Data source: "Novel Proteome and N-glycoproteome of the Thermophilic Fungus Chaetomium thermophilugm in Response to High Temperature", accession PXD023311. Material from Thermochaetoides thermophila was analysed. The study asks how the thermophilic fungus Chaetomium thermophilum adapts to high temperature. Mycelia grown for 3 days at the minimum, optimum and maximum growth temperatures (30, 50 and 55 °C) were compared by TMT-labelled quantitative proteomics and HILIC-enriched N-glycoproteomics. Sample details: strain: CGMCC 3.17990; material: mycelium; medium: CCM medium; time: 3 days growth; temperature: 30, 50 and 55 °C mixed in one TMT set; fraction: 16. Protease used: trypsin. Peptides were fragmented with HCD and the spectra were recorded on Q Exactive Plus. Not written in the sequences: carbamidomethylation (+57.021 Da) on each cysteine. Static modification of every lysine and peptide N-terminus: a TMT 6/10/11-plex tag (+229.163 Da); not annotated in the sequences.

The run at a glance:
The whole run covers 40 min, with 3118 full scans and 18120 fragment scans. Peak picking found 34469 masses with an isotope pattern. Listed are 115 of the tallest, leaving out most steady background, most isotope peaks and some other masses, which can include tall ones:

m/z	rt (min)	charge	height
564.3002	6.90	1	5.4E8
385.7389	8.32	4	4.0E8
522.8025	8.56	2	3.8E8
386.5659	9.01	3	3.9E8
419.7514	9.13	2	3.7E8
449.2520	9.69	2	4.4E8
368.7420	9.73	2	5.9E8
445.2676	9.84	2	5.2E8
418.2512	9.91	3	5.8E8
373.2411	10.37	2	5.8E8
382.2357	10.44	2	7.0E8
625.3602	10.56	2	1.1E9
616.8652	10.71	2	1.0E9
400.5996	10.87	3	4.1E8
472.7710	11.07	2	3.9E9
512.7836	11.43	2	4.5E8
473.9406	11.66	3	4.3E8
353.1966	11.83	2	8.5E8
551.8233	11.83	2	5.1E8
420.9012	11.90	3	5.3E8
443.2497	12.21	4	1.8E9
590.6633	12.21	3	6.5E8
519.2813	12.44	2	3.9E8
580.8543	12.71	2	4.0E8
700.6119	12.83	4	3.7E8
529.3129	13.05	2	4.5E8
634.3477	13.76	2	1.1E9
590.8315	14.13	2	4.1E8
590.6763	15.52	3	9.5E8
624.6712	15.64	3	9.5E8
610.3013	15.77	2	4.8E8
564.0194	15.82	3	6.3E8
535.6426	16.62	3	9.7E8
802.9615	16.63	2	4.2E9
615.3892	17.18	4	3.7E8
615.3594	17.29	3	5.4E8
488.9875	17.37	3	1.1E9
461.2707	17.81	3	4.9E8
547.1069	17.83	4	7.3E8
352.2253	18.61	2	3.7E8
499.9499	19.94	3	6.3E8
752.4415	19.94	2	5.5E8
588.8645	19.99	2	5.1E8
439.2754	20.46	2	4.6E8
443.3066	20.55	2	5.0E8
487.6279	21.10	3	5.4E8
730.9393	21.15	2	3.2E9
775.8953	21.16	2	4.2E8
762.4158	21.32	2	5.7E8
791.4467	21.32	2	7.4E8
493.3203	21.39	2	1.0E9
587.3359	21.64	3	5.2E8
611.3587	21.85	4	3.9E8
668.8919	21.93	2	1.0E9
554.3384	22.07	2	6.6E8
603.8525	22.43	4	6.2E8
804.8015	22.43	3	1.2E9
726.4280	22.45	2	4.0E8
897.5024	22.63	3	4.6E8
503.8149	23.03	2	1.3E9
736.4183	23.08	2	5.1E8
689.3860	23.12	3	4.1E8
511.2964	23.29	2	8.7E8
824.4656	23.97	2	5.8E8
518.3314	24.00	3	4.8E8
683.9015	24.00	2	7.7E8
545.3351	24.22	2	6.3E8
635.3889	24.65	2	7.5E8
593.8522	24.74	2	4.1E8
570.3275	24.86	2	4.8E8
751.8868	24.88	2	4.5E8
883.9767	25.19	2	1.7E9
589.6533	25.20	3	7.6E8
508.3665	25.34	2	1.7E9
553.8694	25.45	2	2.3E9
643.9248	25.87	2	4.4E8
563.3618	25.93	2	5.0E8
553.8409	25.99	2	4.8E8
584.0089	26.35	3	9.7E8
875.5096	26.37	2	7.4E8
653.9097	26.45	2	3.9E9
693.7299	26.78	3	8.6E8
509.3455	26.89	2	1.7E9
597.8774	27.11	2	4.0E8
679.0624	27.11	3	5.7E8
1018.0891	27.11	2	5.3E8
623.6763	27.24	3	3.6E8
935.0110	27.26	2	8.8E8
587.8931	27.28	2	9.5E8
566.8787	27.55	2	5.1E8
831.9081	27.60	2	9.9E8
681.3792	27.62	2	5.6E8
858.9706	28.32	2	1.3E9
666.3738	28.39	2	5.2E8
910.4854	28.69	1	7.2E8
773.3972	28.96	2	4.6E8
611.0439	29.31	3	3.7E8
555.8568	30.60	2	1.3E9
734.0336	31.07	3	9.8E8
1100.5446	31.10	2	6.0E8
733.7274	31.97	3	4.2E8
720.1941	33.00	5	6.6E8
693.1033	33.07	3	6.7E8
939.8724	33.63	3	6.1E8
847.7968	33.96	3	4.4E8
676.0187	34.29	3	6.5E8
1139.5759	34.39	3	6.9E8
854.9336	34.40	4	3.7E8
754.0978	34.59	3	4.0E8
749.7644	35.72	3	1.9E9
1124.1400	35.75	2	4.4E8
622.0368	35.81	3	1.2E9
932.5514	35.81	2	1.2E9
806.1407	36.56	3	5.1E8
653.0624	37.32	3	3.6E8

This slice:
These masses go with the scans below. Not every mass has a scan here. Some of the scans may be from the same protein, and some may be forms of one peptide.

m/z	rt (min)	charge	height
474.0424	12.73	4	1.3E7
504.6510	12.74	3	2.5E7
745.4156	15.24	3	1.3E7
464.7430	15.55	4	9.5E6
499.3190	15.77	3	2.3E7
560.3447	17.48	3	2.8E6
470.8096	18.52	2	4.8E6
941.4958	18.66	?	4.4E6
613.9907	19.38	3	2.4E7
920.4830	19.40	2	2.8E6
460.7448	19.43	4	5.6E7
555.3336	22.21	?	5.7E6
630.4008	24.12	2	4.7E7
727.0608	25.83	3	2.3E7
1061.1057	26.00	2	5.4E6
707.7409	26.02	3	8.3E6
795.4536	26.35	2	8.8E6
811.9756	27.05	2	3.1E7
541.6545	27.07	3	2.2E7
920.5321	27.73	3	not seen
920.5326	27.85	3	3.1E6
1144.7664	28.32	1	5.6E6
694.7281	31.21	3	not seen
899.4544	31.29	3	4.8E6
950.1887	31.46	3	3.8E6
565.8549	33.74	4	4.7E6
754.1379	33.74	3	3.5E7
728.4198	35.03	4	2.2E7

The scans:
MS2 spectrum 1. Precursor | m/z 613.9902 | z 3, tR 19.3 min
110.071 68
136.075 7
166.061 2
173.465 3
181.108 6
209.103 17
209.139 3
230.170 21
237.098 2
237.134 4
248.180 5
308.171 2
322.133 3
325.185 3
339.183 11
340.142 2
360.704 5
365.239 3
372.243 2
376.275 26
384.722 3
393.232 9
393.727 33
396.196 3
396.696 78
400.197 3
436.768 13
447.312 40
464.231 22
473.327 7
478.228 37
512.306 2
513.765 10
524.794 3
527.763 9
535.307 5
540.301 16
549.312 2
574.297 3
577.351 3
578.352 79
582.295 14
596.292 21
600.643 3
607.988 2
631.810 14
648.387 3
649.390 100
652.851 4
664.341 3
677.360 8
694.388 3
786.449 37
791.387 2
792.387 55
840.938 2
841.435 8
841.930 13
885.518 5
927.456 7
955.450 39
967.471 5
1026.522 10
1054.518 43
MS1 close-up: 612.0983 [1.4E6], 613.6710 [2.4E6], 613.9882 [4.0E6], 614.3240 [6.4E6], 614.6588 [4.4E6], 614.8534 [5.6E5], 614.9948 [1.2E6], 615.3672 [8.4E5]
Candidate peptides:
#1 YFHDYVHAMAK | 0.99
From: beta-glucosidase (CTHT_0070390, G0SHK8, Chaetomium thermophilum)
Peak identities:
110.071  imm(H)
136.075  imm(Y)
181.108  internal HA-CO
209.103  internal HA
209.139  internal VH-CO
230.170  tag ion
237.134  internal VH
308.171  internal VHA
339.183  b3++
340.142  internal HAM
365.239  a1+
376.275  y1+
393.232  b1+
393.727  y5++
396.696  b4++
400.197  internal YVH
447.312  y2+
478.228  b5++
512.306  a2+
524.794  y7++
527.763  b6++
540.301  b2+
578.352  y3+
596.292  b7++
607.988  precursor-H2O+++
631.810  b8++
649.390  y4+
677.360  b3+
786.449  y5+
792.387  b4+
885.518  y6+
927.456  a5+
955.450  b5+
1026.522  a6+
1054.518  b6+

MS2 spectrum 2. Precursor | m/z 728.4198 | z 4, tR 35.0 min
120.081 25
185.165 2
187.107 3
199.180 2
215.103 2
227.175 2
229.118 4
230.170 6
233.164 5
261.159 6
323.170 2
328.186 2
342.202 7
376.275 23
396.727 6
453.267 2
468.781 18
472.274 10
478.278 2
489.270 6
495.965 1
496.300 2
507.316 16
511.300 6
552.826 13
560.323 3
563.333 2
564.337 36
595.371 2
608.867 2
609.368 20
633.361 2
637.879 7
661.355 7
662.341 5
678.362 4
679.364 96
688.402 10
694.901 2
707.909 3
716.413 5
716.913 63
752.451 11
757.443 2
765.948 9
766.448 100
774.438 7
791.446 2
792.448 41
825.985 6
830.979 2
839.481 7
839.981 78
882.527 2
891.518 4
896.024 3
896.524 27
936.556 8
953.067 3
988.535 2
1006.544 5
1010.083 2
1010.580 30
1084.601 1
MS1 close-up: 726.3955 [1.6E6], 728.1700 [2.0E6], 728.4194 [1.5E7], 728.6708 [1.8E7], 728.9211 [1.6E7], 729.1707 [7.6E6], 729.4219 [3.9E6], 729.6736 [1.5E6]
Candidate peptides: unknown

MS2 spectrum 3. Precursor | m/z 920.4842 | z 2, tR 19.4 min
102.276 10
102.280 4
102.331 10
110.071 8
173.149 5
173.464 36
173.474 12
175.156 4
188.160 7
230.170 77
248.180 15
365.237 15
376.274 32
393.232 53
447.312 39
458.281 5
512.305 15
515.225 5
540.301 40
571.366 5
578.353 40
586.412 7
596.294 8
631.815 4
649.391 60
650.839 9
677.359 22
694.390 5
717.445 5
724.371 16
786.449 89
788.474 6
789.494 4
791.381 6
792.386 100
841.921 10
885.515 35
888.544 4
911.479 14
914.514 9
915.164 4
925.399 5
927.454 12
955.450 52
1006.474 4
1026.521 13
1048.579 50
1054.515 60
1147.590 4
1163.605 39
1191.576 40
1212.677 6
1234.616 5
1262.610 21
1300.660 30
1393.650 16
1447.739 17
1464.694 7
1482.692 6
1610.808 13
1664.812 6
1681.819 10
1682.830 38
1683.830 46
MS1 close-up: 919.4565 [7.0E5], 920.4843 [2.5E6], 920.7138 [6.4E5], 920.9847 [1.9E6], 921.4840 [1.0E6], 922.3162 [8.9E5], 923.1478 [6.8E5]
The same neutral mass as scan 1, at another charge and at about the same time. Recurring here: that scan's b7++, b8++, y1+, y2+, y3+, y4+, y5+ and y6+.
Candidate peptides:
#1 YFHDYVHAMAK | 0.99
From: beta-glucosidase (CTHT_0070390, G0SHK8, Chaetomium thermophilum)
Peak identities:
110.071  imm(H)
230.170  tag ion
365.237  a1+
376.274  y1+
393.232  b1+
447.312  y2+
512.305  a2+
515.225  internal HDYV
540.301  b2+
578.353  y3+
596.294  b7++
631.815  b8++
649.391  y4+
650.839  y9++
677.359  b3+
724.371  y10++
786.449  y5+
792.386  b4+
885.515  y6+
911.479  precursor-H2O++
927.454  a5+
955.450  b5+
1026.521  a6+
1048.579  y7+
1054.515  b6+
1163.605  y8+
1191.576  b7+
1234.616  a8+
1262.610  b8+
1300.660  y9+
1393.650  b9+
1447.739  y10+
1464.694  b10+

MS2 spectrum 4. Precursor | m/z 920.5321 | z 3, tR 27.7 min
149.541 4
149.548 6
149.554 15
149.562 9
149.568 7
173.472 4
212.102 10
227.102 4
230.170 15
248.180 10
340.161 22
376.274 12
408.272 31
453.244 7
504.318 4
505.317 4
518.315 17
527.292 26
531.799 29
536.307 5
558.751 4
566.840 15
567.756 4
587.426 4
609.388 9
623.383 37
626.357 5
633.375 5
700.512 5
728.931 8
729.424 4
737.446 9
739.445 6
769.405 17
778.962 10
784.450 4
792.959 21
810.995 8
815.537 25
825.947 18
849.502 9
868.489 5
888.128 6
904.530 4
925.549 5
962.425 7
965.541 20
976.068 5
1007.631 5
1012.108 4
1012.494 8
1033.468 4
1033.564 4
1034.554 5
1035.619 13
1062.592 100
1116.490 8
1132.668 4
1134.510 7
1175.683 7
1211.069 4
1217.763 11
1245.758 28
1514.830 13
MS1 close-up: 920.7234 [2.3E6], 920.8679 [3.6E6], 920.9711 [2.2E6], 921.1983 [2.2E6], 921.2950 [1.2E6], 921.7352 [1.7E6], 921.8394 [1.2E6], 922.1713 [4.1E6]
Candidate peptides:
#1 KLN[Deamidated]GYPIPNQLPPELVPPSAR | 0.99
From: Actin cytoskeleton-regulatory complex protein PAN1 (CTHT_0023240, G0S4R3, Chaetomium thermophilum)
Peak identities:
212.102  internal PN
227.102  internal PE
230.170  tag ion
340.161  internal PNQ
408.272  b3++
453.244  internal IPNQ
518.315  b5++
527.292  y5+
531.799  y10++
536.307  internal PPELV
566.840  b6++
587.426  b1+
623.383  b7++
626.357  y6+
700.512  b2+
728.931  b9++
739.445  y7+
784.450  b10-NH3++
792.959  b10++
815.537  b3+
849.502  b11++
868.489  y8+
965.541  y9+
1007.631  a5+
1035.619  b5+
1062.592  y10+
1132.668  b6+
1175.683  y11+
1217.763  a7+
1245.758  b7+
1514.830  y14+

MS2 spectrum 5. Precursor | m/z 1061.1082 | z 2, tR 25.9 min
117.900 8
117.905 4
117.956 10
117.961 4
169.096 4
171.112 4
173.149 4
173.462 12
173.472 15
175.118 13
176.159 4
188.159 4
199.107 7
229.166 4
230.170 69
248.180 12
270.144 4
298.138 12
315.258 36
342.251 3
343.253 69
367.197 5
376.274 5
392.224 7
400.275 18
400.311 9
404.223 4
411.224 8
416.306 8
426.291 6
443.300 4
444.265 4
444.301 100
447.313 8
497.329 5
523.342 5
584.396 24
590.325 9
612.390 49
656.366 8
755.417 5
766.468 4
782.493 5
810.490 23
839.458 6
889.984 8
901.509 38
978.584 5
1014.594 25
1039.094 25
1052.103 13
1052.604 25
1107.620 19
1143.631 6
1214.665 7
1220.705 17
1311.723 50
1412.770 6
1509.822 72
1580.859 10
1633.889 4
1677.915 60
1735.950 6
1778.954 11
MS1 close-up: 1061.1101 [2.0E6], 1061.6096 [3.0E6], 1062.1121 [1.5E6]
Candidate peptides:
#1 ITPAPTPAELPTISVSAAR | 0.99
From: Putative exosome 3'->5 protein (CTHT_0062250, G0SE33, Chaetomium thermophilum)
Peak identities:
169.096  internal PA
171.112  internal TP-CO
175.118  y1+
199.107  internal TP
230.170  tag ion
270.144  internal TPA
298.138  internal PAE
315.258  a1+
343.253  b1+
367.197  internal TPAP
404.223  y4+
411.224  internal PAEL
416.306  a2+
426.291  b2-H2O+
444.301  b2+
523.342  b3-H2O+
584.396  a4+
590.325  y6+
612.390  b4+
656.366  y13++
755.417  y15++
782.493  a6+
810.490  b6+
839.458  y17++
889.984  y18++
901.509  y9+
978.584  b8+
1014.594  y10+
1052.103  precursor-H2O++
1052.604  precursor-H2O++ isotope
1107.620  b9+
1143.631  y11+
1214.665  y12+
1220.705  b10+
1311.723  y13+
1412.770  y14+
1509.822  y15+
1580.859  y16+
1677.915  y17+
1778.954  y18+

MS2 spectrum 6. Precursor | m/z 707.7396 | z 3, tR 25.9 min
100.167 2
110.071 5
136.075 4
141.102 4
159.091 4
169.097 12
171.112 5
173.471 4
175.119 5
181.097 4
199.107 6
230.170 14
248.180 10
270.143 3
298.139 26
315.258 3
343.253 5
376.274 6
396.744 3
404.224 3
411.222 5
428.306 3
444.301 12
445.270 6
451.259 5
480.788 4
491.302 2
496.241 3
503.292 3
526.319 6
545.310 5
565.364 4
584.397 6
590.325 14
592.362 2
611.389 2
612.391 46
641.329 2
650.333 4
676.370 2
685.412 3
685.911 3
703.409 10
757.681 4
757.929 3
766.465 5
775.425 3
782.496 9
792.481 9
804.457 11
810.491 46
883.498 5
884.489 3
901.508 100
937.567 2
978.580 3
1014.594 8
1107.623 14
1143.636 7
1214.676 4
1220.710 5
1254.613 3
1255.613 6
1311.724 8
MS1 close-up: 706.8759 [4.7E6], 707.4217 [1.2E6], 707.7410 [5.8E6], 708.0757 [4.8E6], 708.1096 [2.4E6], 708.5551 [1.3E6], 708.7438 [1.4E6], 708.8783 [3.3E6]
Same neutral mass as scan 5, at another charge and at about the same time. The peaks in common include scan 5's y1+, y4+, y6+, y9+, y10+, y11+, y12+ and y13+.
Candidate peptides:
#1 ITPAPTPAELPTISVSAAR | 0.99
From: Putative exosome 3'->5 protein (CTHT_0062250, G0SE33, Chaetomium thermophilum)
Peak identities:
141.102  internal PA-CO
169.097  internal PA
171.112  internal TP-CO
175.119  y1+
181.097  internal TP-H2O
199.107  internal TP
230.170  tag ion
270.143  internal TPA
298.139  internal PAE
315.258  a1+
343.253  b1+
404.224  y4+
411.222  internal PAEL
444.301  b2+
451.259  y9++
496.241  internal PTPAE
503.292  y5+
584.397  a4+
590.325  y6+
612.391  b4+
703.409  y7+
782.496  a6+
792.481  b6-H2O+
804.457  y8+
810.491  b6+
883.498  y9-H2O+
884.489  y9-NH3+
901.508  y9+
978.580  b8+
1014.594  y10+
1107.623  b9+
1143.636  y11+
1214.676  y12+
1220.710  b10+
1311.724  y13+

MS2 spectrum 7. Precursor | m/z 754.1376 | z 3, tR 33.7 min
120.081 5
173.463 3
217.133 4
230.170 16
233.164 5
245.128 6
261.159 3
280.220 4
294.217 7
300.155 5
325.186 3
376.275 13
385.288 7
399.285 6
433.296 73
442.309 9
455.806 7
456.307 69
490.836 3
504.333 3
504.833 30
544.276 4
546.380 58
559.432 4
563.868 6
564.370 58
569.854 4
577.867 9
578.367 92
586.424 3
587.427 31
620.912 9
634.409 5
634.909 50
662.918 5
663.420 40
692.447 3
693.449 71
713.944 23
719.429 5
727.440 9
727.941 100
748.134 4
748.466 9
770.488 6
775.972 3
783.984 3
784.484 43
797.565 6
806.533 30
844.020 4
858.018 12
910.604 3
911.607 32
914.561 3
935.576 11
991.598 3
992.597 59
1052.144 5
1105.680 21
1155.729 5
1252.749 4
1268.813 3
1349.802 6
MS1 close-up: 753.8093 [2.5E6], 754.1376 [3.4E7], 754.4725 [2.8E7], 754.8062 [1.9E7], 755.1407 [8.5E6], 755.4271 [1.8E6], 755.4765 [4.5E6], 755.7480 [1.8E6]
Candidate peptides:
#1 KPLNPFLGELFLGK | 0.99
From: Putative oxysterol binding protein (CTHT_0010330, G0S0K4, Chaetomium thermophilum)
Peak identities:
120.081  imm(F)
217.133  internal PF-CO
230.170  tag ion
233.164  internal FL-CO
245.128  internal PF
261.159  internal FL
294.217  b1++
300.155  internal LGE
325.186  internal PLN
376.275  y1+
399.285  b3++
433.296  y2+
456.307  b4++
504.833  b5++
544.276  internal PFLGE
546.380  y3+
559.432  a1+
569.854  b6-NH3++
578.367  b6++
587.427  b1+
634.909  b7++
663.420  b8++
693.449  y4+
719.429  b9-NH3++
727.941  b9++
748.134  precursor-H2O+++
748.466  precursor-NH3+++
775.972  b10-NH3++
784.484  b10++
797.565  b3+
806.533  y5+
858.018  b11++
911.607  b4+
914.561  b12++
935.576  y6+
992.597  y7+
1105.680  y8+
1155.729  b6+
1252.749  y9+
1268.813  b7+
1349.802  y10+

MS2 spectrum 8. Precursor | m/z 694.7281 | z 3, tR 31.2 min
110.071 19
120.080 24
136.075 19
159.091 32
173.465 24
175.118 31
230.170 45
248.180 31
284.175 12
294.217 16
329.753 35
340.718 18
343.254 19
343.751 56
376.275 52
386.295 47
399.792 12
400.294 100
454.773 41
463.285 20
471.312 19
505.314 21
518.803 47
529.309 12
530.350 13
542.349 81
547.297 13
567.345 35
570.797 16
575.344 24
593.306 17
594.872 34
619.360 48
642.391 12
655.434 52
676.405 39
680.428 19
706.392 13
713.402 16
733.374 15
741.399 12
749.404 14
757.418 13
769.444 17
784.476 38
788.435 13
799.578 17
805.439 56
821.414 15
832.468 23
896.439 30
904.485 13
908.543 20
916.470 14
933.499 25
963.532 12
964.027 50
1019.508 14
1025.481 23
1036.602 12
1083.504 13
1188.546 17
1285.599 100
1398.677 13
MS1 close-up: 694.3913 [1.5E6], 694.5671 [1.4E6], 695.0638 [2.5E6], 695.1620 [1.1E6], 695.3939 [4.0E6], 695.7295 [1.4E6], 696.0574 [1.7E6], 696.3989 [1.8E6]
Candidate peptides:
#1 LSHLLDQLQWNEK | 0.99
From: Histone demethylase (H3-trimethyl-K4 specific)-like protein (CTHT_0027590, G0S765, Chaetomium thermophilum)
Peak identities:
110.071  imm(H)
159.091  imm(W)
230.170  tag ion
284.175  b3++
340.718  b4++
343.254  b1+
376.275  y1+
454.773  b6++
505.314  y2+
518.803  b7++
567.345  b3+
575.344  b8++
619.360  y3+
680.428  b4+
805.439  y4+
908.543  b6+
916.470  y5-NH3+
933.499  y5+
1036.602  b7+
Probable co-eluting peptide: KVLPYEYWWSVR (3+, m/z 695.39): y1+ 175.118, y4+ 547.297, y5+ 733.374, b3+ 799.578, y6+ 896.439, y7+ 1025.481, y8+ 1188.546, y9+ 1285.599, y10+ 1398.677

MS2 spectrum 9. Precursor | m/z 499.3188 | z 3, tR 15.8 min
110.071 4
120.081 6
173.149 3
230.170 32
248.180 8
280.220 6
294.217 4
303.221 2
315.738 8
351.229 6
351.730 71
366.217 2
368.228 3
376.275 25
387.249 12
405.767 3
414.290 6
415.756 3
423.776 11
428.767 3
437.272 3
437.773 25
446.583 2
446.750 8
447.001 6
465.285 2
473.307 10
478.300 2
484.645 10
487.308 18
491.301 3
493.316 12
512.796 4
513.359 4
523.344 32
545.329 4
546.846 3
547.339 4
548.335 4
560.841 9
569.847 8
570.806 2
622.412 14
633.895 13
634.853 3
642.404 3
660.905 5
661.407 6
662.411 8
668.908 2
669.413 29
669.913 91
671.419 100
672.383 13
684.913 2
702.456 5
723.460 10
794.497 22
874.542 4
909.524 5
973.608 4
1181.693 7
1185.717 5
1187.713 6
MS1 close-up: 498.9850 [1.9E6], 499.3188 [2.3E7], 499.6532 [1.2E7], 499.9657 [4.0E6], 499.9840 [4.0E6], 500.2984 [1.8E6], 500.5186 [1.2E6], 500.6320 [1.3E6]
Candidate peptides:
#1 KDATVFK | 0.99
From: Actin cytoskeleton-regulatory complex protein PAN1 (CTHT_0023240, G0S4R3, Chaetomium thermophilum)
Peak identities:
120.081  imm(F)
230.170  tag ion
294.217  b1++
351.730  b2++
376.275  y1+
387.249  b3++
428.767  b4-H2O++
437.773  b4++
446.750  y6-NH3++
478.300  b5-H2O++
487.308  b5++
493.316  precursor-H2O+++
523.344  y2+
560.841  b6++
622.412  y3+
702.456  b2+
723.460  y4+
794.497  y5+
874.542  b4+
909.524  y6+
973.608  b5+

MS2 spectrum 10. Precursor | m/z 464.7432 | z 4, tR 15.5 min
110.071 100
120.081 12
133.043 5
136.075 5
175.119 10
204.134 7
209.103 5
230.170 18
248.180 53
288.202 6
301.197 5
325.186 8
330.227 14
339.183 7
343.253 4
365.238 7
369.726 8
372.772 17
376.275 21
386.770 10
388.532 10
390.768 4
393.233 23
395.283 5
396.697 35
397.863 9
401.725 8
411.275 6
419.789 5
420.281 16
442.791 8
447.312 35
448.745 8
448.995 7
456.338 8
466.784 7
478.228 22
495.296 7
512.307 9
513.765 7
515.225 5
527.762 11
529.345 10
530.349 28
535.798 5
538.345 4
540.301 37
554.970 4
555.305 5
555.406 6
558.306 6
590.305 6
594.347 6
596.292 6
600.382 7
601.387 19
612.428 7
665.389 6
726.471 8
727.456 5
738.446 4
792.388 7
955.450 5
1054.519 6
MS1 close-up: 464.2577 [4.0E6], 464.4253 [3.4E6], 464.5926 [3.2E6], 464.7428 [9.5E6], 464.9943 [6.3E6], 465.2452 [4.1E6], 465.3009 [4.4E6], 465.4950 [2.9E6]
Against scan 3, the neutral mass is about 15.99 Da heavier. Recurring here: scan 3's b1+, b2+, b4+, b5+, b6+, b7++, y1+ and y2+. Moved by the same mass: scan 3's y3+ to 594.347, y4+ to 665.389.
Candidate peptides:
#1 YFHDYVHAM[Oxidation]AK | 0.99
From: beta-glucosidase (CTHT_0070390, G0SHK8, Chaetomium thermophilum)
Peak identities:
110.071  imm(H)
120.081  imm(F)
136.075  imm(Y)
209.103  internal HA
230.170  tag ion
339.183  b3++
365.238  a1+
369.726  y5-CH4SO++
376.275  y1+
393.233  b1+
396.697  b4++
397.863  b7+++
401.725  y5++
447.312  y2+
448.745  precursor-CH4SO++++
448.995  precursor-CH4SO++++ isotope
478.228  b5++
512.307  a2+
515.225  internal HDYV
527.762  b6++
530.349  y3-CH4SO+
540.301  b2+
558.306  y8-CH4SO++
590.305  y8++
594.347  y3+
596.292  b7++
601.387  y4-CH4SO+
665.389  y4+
738.446  y5-CH4SO+
792.388  b4+
955.450  b5+
1054.519  b6+

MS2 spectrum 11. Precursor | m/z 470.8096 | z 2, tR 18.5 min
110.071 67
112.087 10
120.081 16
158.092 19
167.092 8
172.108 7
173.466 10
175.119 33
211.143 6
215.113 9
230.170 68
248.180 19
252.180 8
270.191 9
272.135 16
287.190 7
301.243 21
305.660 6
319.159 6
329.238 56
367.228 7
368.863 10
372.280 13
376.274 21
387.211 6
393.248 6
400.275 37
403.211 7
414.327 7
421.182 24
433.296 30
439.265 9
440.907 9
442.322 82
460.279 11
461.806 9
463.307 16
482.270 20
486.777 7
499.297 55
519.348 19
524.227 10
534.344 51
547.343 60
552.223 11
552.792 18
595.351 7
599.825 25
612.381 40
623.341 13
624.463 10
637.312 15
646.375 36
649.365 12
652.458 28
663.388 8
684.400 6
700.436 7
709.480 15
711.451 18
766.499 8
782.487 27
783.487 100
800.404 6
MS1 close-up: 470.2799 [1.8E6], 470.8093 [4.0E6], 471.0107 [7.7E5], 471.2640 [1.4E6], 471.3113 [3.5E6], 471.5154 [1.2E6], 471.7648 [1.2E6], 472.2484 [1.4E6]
Candidate peptides:
#1 VIPLGGR | 0.98
From: beta-glucosidase (CTHT_0070390, G0SHK8, Chaetomium thermophilum)
Peak identities:
112.087  imm(R-NH3)
158.092  y1-NH3+
175.119  y1+
215.113  y2-NH3+
230.170  tag ion
272.135  y3-NH3+
301.243  a1+
329.238  b1+
414.327  a2+
442.322  b2+
461.806  precursor-H2O++
482.270  y5-NH3+
499.297  y5+
595.351  y6-NH3+
612.381  y6+
624.463  a4+
652.458  b4+
709.480  b5+
766.499  b6+

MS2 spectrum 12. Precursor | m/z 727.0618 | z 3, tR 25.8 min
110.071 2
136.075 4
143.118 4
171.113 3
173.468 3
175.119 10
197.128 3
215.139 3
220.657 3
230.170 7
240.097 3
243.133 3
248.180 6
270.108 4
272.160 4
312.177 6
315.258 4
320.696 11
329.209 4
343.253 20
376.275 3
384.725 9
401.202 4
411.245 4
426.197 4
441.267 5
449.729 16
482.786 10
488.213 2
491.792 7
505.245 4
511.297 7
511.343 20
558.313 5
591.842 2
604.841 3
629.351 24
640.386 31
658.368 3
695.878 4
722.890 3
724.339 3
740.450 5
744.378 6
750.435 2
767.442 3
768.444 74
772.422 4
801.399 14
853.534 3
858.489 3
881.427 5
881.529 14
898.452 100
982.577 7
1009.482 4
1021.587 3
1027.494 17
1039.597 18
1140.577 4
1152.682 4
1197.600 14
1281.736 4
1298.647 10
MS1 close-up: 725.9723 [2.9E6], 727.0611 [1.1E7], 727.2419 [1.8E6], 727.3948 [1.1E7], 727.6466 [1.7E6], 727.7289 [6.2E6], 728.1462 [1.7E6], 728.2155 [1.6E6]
Candidate peptides:
#1 IPAEQITGLEPGDAFVHR | 0.99
From: Carbonic anhydrase (CTHT_0017790, G0S2M7, Chaetomium thermophilum)
Peak identities:
110.071  imm(H)
143.118  internal GL-CO
171.113  internal GL
175.119  y1+
197.128  internal IT-H2O
215.139  internal IT
230.170  tag ion
243.133  internal LE
270.108  internal PGD
272.160  internal ITG
312.177  y2+
315.258  a1+
343.253  b1+
401.202  y7++
411.245  y3+
426.197  internal PAEQ
449.729  y8++
488.213  internal PGDAF
505.245  y9-H2O++
511.343  b3+
558.313  y4+
629.351  y5+
640.386  b4+
740.450  a5+
744.378  y6+
750.435  b5-H2O+
768.444  b5+
801.399  y7+
853.534  a6+
881.427  y8-NH3+
881.529  b6+
898.452  y8+
982.577  b7+
1009.482  y9-H2O+
1021.587  b8-H2O+
1027.494  y9+
1039.597  b8+
1140.577  y10+
1152.682  b9+
1197.600  y11+
1298.647  y12+

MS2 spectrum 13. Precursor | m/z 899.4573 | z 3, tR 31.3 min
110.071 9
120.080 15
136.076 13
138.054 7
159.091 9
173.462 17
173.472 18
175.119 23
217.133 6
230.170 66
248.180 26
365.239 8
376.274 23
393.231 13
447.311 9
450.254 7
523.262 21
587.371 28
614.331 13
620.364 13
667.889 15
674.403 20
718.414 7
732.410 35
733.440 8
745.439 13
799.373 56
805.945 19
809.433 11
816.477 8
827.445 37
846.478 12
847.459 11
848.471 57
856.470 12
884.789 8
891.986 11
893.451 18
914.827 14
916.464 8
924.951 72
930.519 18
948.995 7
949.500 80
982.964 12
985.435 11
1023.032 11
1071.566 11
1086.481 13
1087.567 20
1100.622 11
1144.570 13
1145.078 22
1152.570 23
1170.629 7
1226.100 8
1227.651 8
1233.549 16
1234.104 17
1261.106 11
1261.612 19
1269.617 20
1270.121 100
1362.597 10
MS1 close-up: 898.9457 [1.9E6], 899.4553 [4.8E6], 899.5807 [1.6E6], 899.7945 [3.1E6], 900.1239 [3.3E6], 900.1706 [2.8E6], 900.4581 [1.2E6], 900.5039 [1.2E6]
Candidate peptides:
#1 YGGLLN[Deamidated]KEEFTADFENYAR | 0.99
From: beta-glucosidase (CTHT_0070390, G0SHK8, Chaetomium thermophilum)
Peak identities:
120.080  imm(F)
136.076  imm(Y)
175.119  y1+
230.170  tag ion
365.239  a1+
393.231  b1+
450.254  b2+
523.262  y4+
620.364  b4+
667.889  b8++
732.410  b9++
733.440  b5+
799.373  y6+
805.945  b10++
847.459  b11-H2O++
848.471  b6+
856.470  b11++
891.986  b12++
893.451  precursor-H2O+++
924.951  y13++
949.500  b13++
985.435  y8+
1023.032  b14++
1086.481  y9+
1087.567  b15++
1144.570  b16++
1145.078  b16++ isotope
1152.570  y18++
1226.100  b17++
1233.549  y10+
1261.612  b18++
1362.597  y11+

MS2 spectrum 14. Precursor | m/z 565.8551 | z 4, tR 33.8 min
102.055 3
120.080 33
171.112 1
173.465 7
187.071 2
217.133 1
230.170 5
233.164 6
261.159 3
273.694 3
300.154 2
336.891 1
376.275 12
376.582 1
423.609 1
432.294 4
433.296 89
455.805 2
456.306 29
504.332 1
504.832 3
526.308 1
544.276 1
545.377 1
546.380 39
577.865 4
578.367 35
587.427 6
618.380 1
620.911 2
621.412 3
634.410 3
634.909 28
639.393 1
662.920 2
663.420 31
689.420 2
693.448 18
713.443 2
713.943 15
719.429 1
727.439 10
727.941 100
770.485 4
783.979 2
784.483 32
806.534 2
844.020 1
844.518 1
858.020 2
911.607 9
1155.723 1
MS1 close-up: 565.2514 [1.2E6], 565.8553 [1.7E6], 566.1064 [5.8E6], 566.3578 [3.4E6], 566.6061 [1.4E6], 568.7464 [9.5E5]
Same neutral mass as scan 7, in a different charge state and at about the same time. Shared peaks include that scan's b9++, b10++, b11++, y1+, y2+, y3+, y4+ and y5+.
Candidate peptides:
#1 KPLNPFLGELFLGK | 0.99
From: Putative oxysterol binding protein (CTHT_0010330, G0S0K4, Chaetomium thermophilum)
Peak identities:
102.055  imm(E)
120.080  imm(F)
171.112  internal LG
187.071  internal GE
230.170  tag ion
233.164  internal FL-CO
261.159  internal FL
273.694  y3++
300.154  internal LGE
376.275  y1+
433.296  y2+
456.306  b4++
504.832  b5++
544.276  internal PFLGE
546.380  y3+
578.367  b6++
587.427  b1+
634.909  b7++
663.420  b8++
693.448  y4+
719.429  b9-NH3++
727.941  b9++
784.483  b10++
806.534  y5+
858.020  b11++
911.607  b4+
1155.723  b6+

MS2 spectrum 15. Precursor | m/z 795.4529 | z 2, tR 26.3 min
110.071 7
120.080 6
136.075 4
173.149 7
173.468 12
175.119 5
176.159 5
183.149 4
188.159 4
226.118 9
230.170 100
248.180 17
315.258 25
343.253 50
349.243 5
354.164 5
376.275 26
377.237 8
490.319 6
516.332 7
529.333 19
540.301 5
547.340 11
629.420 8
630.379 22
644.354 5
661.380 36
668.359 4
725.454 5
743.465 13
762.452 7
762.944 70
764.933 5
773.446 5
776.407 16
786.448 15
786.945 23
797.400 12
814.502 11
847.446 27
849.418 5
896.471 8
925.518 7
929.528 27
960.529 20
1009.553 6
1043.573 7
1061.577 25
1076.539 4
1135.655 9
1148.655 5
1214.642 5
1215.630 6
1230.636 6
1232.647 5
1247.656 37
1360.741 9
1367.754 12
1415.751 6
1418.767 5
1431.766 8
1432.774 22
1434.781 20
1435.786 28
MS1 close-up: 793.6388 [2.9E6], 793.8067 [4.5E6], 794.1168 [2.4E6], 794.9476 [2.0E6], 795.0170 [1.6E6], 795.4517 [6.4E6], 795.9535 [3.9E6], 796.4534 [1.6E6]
Candidate peptides:
#1 IWTLADNGNK | 0.99
From: Actin cytoskeleton-regulatory complex protein PAN1 (CTHT_0023240, G0S4R3, Chaetomium thermophilum)
Peak identities:
230.170  tag ion
315.258  a1+
343.253  b1+
376.275  y1+
490.319  y2+
529.333  b2+
547.340  y3+
630.379  b3+
644.354  y4-NH3+
661.380  y4+
725.454  b4-H2O+
743.465  b4+
776.407  y5+
786.448  precursor-H2O++
786.945  precursor-NH3++
814.502  b5+
847.446  y6+
929.528  b6+
960.529  y7+
1043.573  b7+
1061.577  y8+
1214.642  b9+
1230.636  y9-NH3+
1247.656  y9+

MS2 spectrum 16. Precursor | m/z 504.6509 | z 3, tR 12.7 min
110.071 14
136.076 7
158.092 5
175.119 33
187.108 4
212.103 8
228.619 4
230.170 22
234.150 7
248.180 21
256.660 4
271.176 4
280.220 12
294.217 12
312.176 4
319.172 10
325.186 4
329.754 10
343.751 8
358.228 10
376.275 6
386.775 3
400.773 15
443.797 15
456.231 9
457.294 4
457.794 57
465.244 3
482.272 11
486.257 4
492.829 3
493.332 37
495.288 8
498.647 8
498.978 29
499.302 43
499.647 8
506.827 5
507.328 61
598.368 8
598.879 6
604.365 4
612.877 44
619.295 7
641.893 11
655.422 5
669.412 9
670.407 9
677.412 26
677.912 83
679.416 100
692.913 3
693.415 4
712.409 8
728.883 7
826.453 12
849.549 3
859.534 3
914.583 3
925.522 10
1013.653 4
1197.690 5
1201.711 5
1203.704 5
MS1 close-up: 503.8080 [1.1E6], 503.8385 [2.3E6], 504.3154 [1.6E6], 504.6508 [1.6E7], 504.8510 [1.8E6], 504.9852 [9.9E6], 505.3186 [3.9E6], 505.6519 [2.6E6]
Candidate peptides:
#1 KVNNVPNIR | 0.99
From: Actin cytoskeleton-regulatory complex protein PAN1 (CTHT_0023240, G0S4R3, Chaetomium thermophilum)
Peak identities:
158.092  y1-NH3+
175.119  y1+
212.103  internal PN
230.170  tag ion
271.176  y2-NH3+
294.217  b1++
325.186  internal PNI
343.751  b2++
400.773  b3++
457.794  b4++
482.272  y4-NH3+
498.647  precursor-H2O+++
498.978  precursor-NH3+++
499.302  y4+
507.328  b5++
598.368  y5+
604.365  b7-NH3++
612.877  b7++
669.412  b8++
712.409  y6+
826.453  y7+
914.583  b4+
925.522  y8+
1013.653  b5+

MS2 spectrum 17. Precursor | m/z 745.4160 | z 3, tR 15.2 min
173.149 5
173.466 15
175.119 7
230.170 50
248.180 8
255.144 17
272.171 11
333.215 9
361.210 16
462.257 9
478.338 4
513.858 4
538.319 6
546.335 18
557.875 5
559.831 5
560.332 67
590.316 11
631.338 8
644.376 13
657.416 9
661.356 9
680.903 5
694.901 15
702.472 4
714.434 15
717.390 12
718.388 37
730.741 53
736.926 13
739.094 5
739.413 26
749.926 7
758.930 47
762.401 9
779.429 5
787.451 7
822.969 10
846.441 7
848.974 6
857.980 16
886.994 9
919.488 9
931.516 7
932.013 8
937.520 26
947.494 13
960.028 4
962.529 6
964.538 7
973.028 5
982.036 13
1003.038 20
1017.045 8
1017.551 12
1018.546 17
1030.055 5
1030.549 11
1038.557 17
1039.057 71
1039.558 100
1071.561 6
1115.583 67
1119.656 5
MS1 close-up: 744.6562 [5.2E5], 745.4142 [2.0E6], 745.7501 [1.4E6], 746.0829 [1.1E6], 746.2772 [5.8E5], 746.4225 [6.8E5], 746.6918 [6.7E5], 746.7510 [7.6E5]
Candidate peptides:
#1 MTQATKPATQPTFTPR | 0.99
From: Actin cytoskeleton-regulatory complex protein PAN1 (CTHT_0023240, G0S4R3, Chaetomium thermophilum)
Peak identities:
175.119  y1+
230.170  tag ion
255.144  y2-NH3+
272.171  y2+
333.215  a1+
361.210  b1+
462.257  b2+
560.332  b6++
590.316  b3+
644.376  b8++
661.356  b4+
694.901  b9++
718.388  y6+
736.926  y11++
739.413  precursor-H2O+++
749.926  b10-H2O++
758.930  b10++
762.401  b5+
787.451  y12++
822.969  y13++
846.441  y7+
848.974  b12-H2O++
857.980  b12++
886.994  y14++
931.516  b13++
932.013  b13++ isotope
937.520  y15++
947.494  y8+
973.028  b14-H2O++
982.036  b14++
1115.583  y10+
1119.656  b6+

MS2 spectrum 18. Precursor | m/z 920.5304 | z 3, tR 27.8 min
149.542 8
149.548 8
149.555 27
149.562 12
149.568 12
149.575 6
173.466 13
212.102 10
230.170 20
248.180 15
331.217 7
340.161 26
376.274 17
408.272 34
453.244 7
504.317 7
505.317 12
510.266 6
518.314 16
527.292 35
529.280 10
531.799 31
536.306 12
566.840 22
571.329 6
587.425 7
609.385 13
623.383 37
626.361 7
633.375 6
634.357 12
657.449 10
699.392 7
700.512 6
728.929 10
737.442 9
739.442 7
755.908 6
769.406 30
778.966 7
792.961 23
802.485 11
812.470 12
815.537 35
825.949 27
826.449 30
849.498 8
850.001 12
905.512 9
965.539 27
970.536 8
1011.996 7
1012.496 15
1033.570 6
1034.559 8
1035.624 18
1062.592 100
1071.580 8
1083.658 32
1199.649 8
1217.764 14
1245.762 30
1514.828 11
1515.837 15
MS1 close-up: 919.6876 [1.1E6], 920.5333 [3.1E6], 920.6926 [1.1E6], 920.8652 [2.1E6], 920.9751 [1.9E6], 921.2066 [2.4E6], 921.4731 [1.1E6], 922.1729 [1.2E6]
The same precursor as scan 4 and at about the same time. Recurring here: that scan's b11++, y5+, y6+, y7+, y9+, y10+, y10++ and y14+.
Candidate peptides:
#1 KLN[Deamidated]GYPIPNQLPPELVPPSAR | 0.99
From: Actin cytoskeleton-regulatory complex protein PAN1 (CTHT_0023240, G0S4R3, Chaetomium thermophilum)
Peak identities:
212.102  internal PN
230.170  tag ion
340.161  internal PNQ
408.272  b3++
453.244  internal IPNQ
510.266  y5-NH3+
518.314  b5++
527.292  y5+
531.799  y10++
536.306  internal PPELV
566.840  b6++
587.425  b1+
623.383  b7++
626.361  y6+
700.512  b2+
728.929  b9++
739.442  y7+
792.961  b10++
815.537  b3+
849.498  b11++
850.001  b11++ isotope
965.539  y9+
1035.624  b5+
1062.592  y10+
1217.764  a7+
1245.762  b7+
1514.828  y14+
1515.837  y14+ isotope

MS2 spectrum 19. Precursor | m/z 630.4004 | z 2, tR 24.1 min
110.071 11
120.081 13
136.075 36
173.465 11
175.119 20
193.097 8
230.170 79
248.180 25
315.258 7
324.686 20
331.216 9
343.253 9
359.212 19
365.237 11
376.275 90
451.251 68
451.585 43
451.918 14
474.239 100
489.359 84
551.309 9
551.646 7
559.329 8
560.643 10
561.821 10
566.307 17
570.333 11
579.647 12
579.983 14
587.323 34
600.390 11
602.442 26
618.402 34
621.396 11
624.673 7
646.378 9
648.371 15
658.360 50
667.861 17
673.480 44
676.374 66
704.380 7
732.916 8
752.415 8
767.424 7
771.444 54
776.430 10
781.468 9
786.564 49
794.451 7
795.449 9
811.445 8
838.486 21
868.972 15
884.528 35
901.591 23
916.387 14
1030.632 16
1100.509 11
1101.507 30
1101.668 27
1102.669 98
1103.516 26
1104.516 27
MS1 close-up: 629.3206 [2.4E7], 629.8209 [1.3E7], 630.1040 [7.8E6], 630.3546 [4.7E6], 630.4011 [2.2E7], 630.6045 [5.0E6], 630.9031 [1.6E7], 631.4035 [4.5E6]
Candidate peptides:
#1 EDIALLK | 0.85
#2 EDLAILK | 0.10
From: beta-glucosidase (CTHT_0070390, G0SHK8, Chaetomium thermophilum)
Peak identities, taking the likeliest candidate:
230.170  tag ion
331.216  a1+
359.212  b1+
376.275  y1+
474.239  b2+
489.359  y2+
559.329  a3+
587.323  b3+
602.442  y3+
621.396  precursor-H2O++
658.360  b4+
673.480  y4+
771.444  b5+
786.564  y5+
884.528  b6+
901.591  y6+

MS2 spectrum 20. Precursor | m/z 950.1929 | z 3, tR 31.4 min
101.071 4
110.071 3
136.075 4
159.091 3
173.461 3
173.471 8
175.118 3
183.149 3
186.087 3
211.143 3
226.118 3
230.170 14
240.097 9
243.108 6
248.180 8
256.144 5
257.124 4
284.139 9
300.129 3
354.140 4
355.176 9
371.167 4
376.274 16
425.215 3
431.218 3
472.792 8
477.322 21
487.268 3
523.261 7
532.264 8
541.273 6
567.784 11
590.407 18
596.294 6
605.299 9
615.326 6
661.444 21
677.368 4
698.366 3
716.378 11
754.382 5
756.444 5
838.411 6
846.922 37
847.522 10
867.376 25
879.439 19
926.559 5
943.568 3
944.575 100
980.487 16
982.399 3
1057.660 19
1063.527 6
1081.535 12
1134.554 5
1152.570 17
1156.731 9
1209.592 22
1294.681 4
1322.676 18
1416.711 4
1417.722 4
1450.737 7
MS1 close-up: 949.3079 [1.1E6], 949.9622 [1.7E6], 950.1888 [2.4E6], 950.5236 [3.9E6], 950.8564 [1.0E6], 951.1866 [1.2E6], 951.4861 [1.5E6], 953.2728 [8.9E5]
Candidate peptides:
#1 EQQTYTTAGLQGNAVIPWAITK | 0.99
From: Actin cytoskeleton-regulatory complex protein PAN1 (CTHT_0023240, G0S4R3, Chaetomium thermophilum)
Peak identities:
101.071  imm(Q)
136.075  imm(Y)
159.091  imm(W)
183.149  internal IP-CO
186.087  internal QG
211.143  internal IP
230.170  tag ion
243.108  internal GNA
256.144  internal PW-CO
257.124  internal QQ
284.139  internal PW
300.129  internal QGN
355.176  internal PWA
371.167  internal QGNA
376.274  y1+
472.792  y6++
477.322  y2+
487.268  b2+
590.407  y3+
615.326  b3+
661.444  y4+
698.366  b4-H2O+
716.378  b4+
847.522  y5+
879.439  b5+
926.559  y6-H2O+
944.575  y6+
980.487  b6+
1057.660  y7+
1063.527  b7-H2O+
1081.535  b7+
1134.554  b8-H2O+
1152.570  b8+
1156.731  y8+
1209.592  b9+
1294.681  a10+
1322.676  b10+
1450.737  b11+

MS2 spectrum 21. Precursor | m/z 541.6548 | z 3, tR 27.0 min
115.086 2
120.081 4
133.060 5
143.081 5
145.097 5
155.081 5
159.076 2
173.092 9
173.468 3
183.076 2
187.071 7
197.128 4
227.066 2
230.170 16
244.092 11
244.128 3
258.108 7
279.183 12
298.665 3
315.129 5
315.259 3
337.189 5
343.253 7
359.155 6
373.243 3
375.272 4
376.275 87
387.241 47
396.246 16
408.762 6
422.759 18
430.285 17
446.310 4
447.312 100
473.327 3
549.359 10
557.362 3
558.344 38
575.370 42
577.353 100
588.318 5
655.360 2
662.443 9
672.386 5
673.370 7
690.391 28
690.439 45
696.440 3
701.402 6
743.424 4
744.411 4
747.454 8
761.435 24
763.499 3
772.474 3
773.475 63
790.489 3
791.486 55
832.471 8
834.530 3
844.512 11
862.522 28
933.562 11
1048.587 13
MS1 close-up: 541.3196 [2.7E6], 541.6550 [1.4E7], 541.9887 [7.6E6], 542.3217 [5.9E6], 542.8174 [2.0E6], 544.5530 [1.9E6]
Candidate peptides:
#1 LSFITAADQAK | 0.99
From: Actin cytoskeleton-regulatory complex protein PAN1 (CTHT_0023240, G0S4R3, Chaetomium thermophilum)
Peak identities:
115.086  internal AA-CO
120.081  imm(F)
143.081  internal AA
145.097  internal TA-CO
155.081  internal TA-H2O
159.076  internal AD-CO
173.092  internal TA
187.071  internal AD
230.170  tag ion
244.092  internal DQ
244.128  internal TAA
258.108  internal AAD
315.129  internal ADQ
315.259  a1+
337.189  y4-NH3++
343.253  b1+
359.155  internal TAAD
376.275  y1+
430.285  b2+
447.312  y2+
549.359  a3+
557.362  y3-H2O+
558.344  y3-NH3+
575.370  y3+
577.353  b3+
662.443  a4+
672.386  y4-H2O+
673.370  y4-NH3+
690.391  y4+
690.439  b4+
743.424  y5-H2O+
744.411  y5-NH3+
761.435  y5+
773.475  b5-H2O+
791.486  b5+
832.471  y6+
834.530  a6+
844.512  b6-H2O+
862.522  b6+
933.562  b7+
1048.587  b8+

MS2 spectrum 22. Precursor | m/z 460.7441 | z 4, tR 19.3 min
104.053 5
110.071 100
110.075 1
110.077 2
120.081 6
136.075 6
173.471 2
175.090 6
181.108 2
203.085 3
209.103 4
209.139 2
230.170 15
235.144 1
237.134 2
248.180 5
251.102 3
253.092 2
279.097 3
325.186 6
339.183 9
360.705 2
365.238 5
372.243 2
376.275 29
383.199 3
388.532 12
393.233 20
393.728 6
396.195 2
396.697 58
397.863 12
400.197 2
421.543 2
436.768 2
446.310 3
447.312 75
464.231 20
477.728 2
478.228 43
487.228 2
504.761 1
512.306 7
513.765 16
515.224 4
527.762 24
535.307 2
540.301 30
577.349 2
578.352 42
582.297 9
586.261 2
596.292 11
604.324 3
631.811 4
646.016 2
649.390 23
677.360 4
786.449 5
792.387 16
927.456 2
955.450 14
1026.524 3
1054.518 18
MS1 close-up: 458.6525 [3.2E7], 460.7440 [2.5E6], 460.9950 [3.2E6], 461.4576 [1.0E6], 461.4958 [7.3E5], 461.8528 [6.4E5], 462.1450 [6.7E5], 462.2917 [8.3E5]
Same neutral mass as scan 1, in a different charge state and at about the same time. Recurring here: scan 1's b7++, b8++, y1+, y2+, y3+, y4+, y5+ and y5++.
Candidate peptides:
#1 YFHDYVHAMAK | 0.99
From: beta-glucosidase (CTHT_0070390, G0SHK8, Chaetomium thermophilum)
Peak identities:
104.053  imm(M)
110.071  imm(H)
120.081  imm(F)
136.075  imm(Y)
175.090  internal AM-CO
181.108  internal HA-CO
203.085  internal AM
209.103  internal HA
209.139  internal VH-CO
230.170  tag ion
237.134  internal VH
251.102  internal DY-CO
253.092  internal HD
279.097  internal DY
339.183  b3++
365.238  a1+
376.275  y1+
393.233  b1+
393.728  y5++
396.697  b4++
397.863  b7+++
400.197  internal YVH
421.543  b8+++
447.312  y2+
478.228  b5++
512.306  a2+
515.224  internal HDYV
527.762  b6++
540.301  b2+
578.352  y3+
596.292  b7++
631.811  b8++
649.390  y4+
677.360  b3+
786.449  y5+
792.387  b4+
927.456  a5+
955.450  b5+
1026.524  a6+
1054.518  b6+

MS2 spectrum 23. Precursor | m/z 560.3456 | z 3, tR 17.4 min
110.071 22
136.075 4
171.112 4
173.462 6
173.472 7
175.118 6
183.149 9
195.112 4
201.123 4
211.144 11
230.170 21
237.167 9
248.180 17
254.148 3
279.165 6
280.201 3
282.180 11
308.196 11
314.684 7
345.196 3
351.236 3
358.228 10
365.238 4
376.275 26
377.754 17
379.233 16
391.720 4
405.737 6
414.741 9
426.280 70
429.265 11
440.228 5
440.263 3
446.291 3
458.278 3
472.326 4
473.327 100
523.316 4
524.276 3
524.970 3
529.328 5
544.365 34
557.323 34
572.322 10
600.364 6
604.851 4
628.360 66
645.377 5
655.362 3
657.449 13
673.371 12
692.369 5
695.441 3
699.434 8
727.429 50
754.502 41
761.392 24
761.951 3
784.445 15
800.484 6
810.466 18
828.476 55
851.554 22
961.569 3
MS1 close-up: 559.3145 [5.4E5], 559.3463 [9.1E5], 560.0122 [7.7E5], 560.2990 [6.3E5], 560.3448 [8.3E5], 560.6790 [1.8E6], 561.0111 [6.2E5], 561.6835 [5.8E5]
Candidate peptides:
#1 QAQAVTPPLAPK | 0.99
From: Uncharacterized protein (CTHT_0070530, G0SHM2, Chaetomium thermophilum)
Peak identities:
171.112  internal AV
183.149  internal PL-CO
195.112  internal PP
201.123  internal VT
211.144  internal PL
230.170  tag ion
237.167  y2++
282.180  internal PLA
308.196  internal PPL
358.228  b1+
376.275  y1+
377.754  y5++
379.233  internal PPLA
426.280  y6++
429.265  b2+
473.327  y2+
529.328  a3+
544.365  y3+
557.323  b3+
600.364  a4+
628.360  b4+
657.449  y4+
699.434  a5+
727.429  b5+
754.502  y5+
800.484  a6+
810.466  b6-H2O+
828.476  b6+
851.554  y6+

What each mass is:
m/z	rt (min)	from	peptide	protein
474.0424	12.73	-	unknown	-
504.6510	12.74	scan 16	KVNNVPNIR	Actin cytoskeleton-regulatory complex protein PAN1 (G0S4R3)
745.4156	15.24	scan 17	MTQATKPATQPTFTPR	Actin cytoskeleton-regulatory complex protein PAN1 (G0S4R3)
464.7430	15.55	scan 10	YFHDYVHAM[Oxidation]AK	beta-glucosidase (G0SHK8)
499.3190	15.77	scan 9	KDATVFK	Actin cytoskeleton-regulatory complex protein PAN1 (G0S4R3)
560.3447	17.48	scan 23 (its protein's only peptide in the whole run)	QAQAVTPPLAPK	Uncharacterized protein (G0SHM2) (rests on one peptide)
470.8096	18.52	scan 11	VIPLGGR	beta-glucosidase (G0SHK8)
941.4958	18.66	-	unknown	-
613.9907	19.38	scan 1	YFHDYVHAMAK	beta-glucosidase (G0SHK8)
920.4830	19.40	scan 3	YFHDYVHAMAK	beta-glucosidase (G0SHK8)
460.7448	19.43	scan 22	YFHDYVHAMAK	beta-glucosidase (G0SHK8)
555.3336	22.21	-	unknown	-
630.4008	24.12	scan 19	EDIALLK	beta-glucosidase (G0SHK8)
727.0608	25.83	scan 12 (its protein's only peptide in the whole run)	IPAEQITGLEPGDAFVHR	Carbonic anhydrase (G0S2M7) (rests on one peptide)
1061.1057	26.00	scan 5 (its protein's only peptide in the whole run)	ITPAPTPAELPTISVSAAR	Putative exosome 3'->5 protein (G0SE33) (rests on one peptide)
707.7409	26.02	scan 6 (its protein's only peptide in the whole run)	ITPAPTPAELPTISVSAAR	Putative exosome 3'->5 protein (G0SE33) (rests on one peptide)
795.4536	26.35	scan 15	IWTLADNGNK	Actin cytoskeleton-regulatory complex protein PAN1 (G0S4R3)
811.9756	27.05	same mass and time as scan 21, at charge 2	LSFITAADQAK	Actin cytoskeleton-regulatory complex protein PAN1 (G0S4R3)
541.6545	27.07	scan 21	LSFITAADQAK	Actin cytoskeleton-regulatory complex protein PAN1 (G0S4R3)
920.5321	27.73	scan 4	KLN[Deamidated]GYPIPNQLPPELVPPSAR	Actin cytoskeleton-regulatory complex protein PAN1 (G0S4R3)
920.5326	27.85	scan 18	KLN[Deamidated]GYPIPNQLPPELVPPSAR	Actin cytoskeleton-regulatory complex protein PAN1 (G0S4R3)
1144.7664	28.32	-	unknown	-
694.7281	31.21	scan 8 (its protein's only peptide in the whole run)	LSHLLDQLQWNEK	Histone demethylase (H3-trimethyl-K4 specific)-like protein (G0S765) (rests on one peptide)
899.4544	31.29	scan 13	YGGLLN[Deamidated]KEEFTADFENYAR	beta-glucosidase (G0SHK8)
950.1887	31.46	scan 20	EQQTYTTAGLQGNAVIPWAITK	Actin cytoskeleton-regulatory complex protein PAN1 (G0S4R3)
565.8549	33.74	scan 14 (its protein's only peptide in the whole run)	KPLNPFLGELFLGK	Putative oxysterol binding protein (G0S0K4) (rests on one peptide)
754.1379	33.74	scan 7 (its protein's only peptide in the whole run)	KPLNPFLGELFLGK	Putative oxysterol binding protein (G0S0K4) (rests on one peptide)
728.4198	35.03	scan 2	unknown	-

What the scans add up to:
- Scans 1, 3, 10, 11, 13, 19 and 22: 4 peptides of beta-glucosidase (CTHT_0070390, G0SHK8, Chaetomium thermophilum). These scans cover residues 60-66, 82-88, 131-149 and 402-412 of its 500 residues.
- Scans 4, 9, 15, 16, 17, 18, 20 and 21: 7 peptides of Actin cytoskeleton-regulatory complex protein PAN1 (CTHT_0023240, G0S4R3, Chaetomium thermophilum). These scans cover residues 162-181, 413-434, 477-486, 504-524, 577-583 and 1268-1283 of its 1466 residues.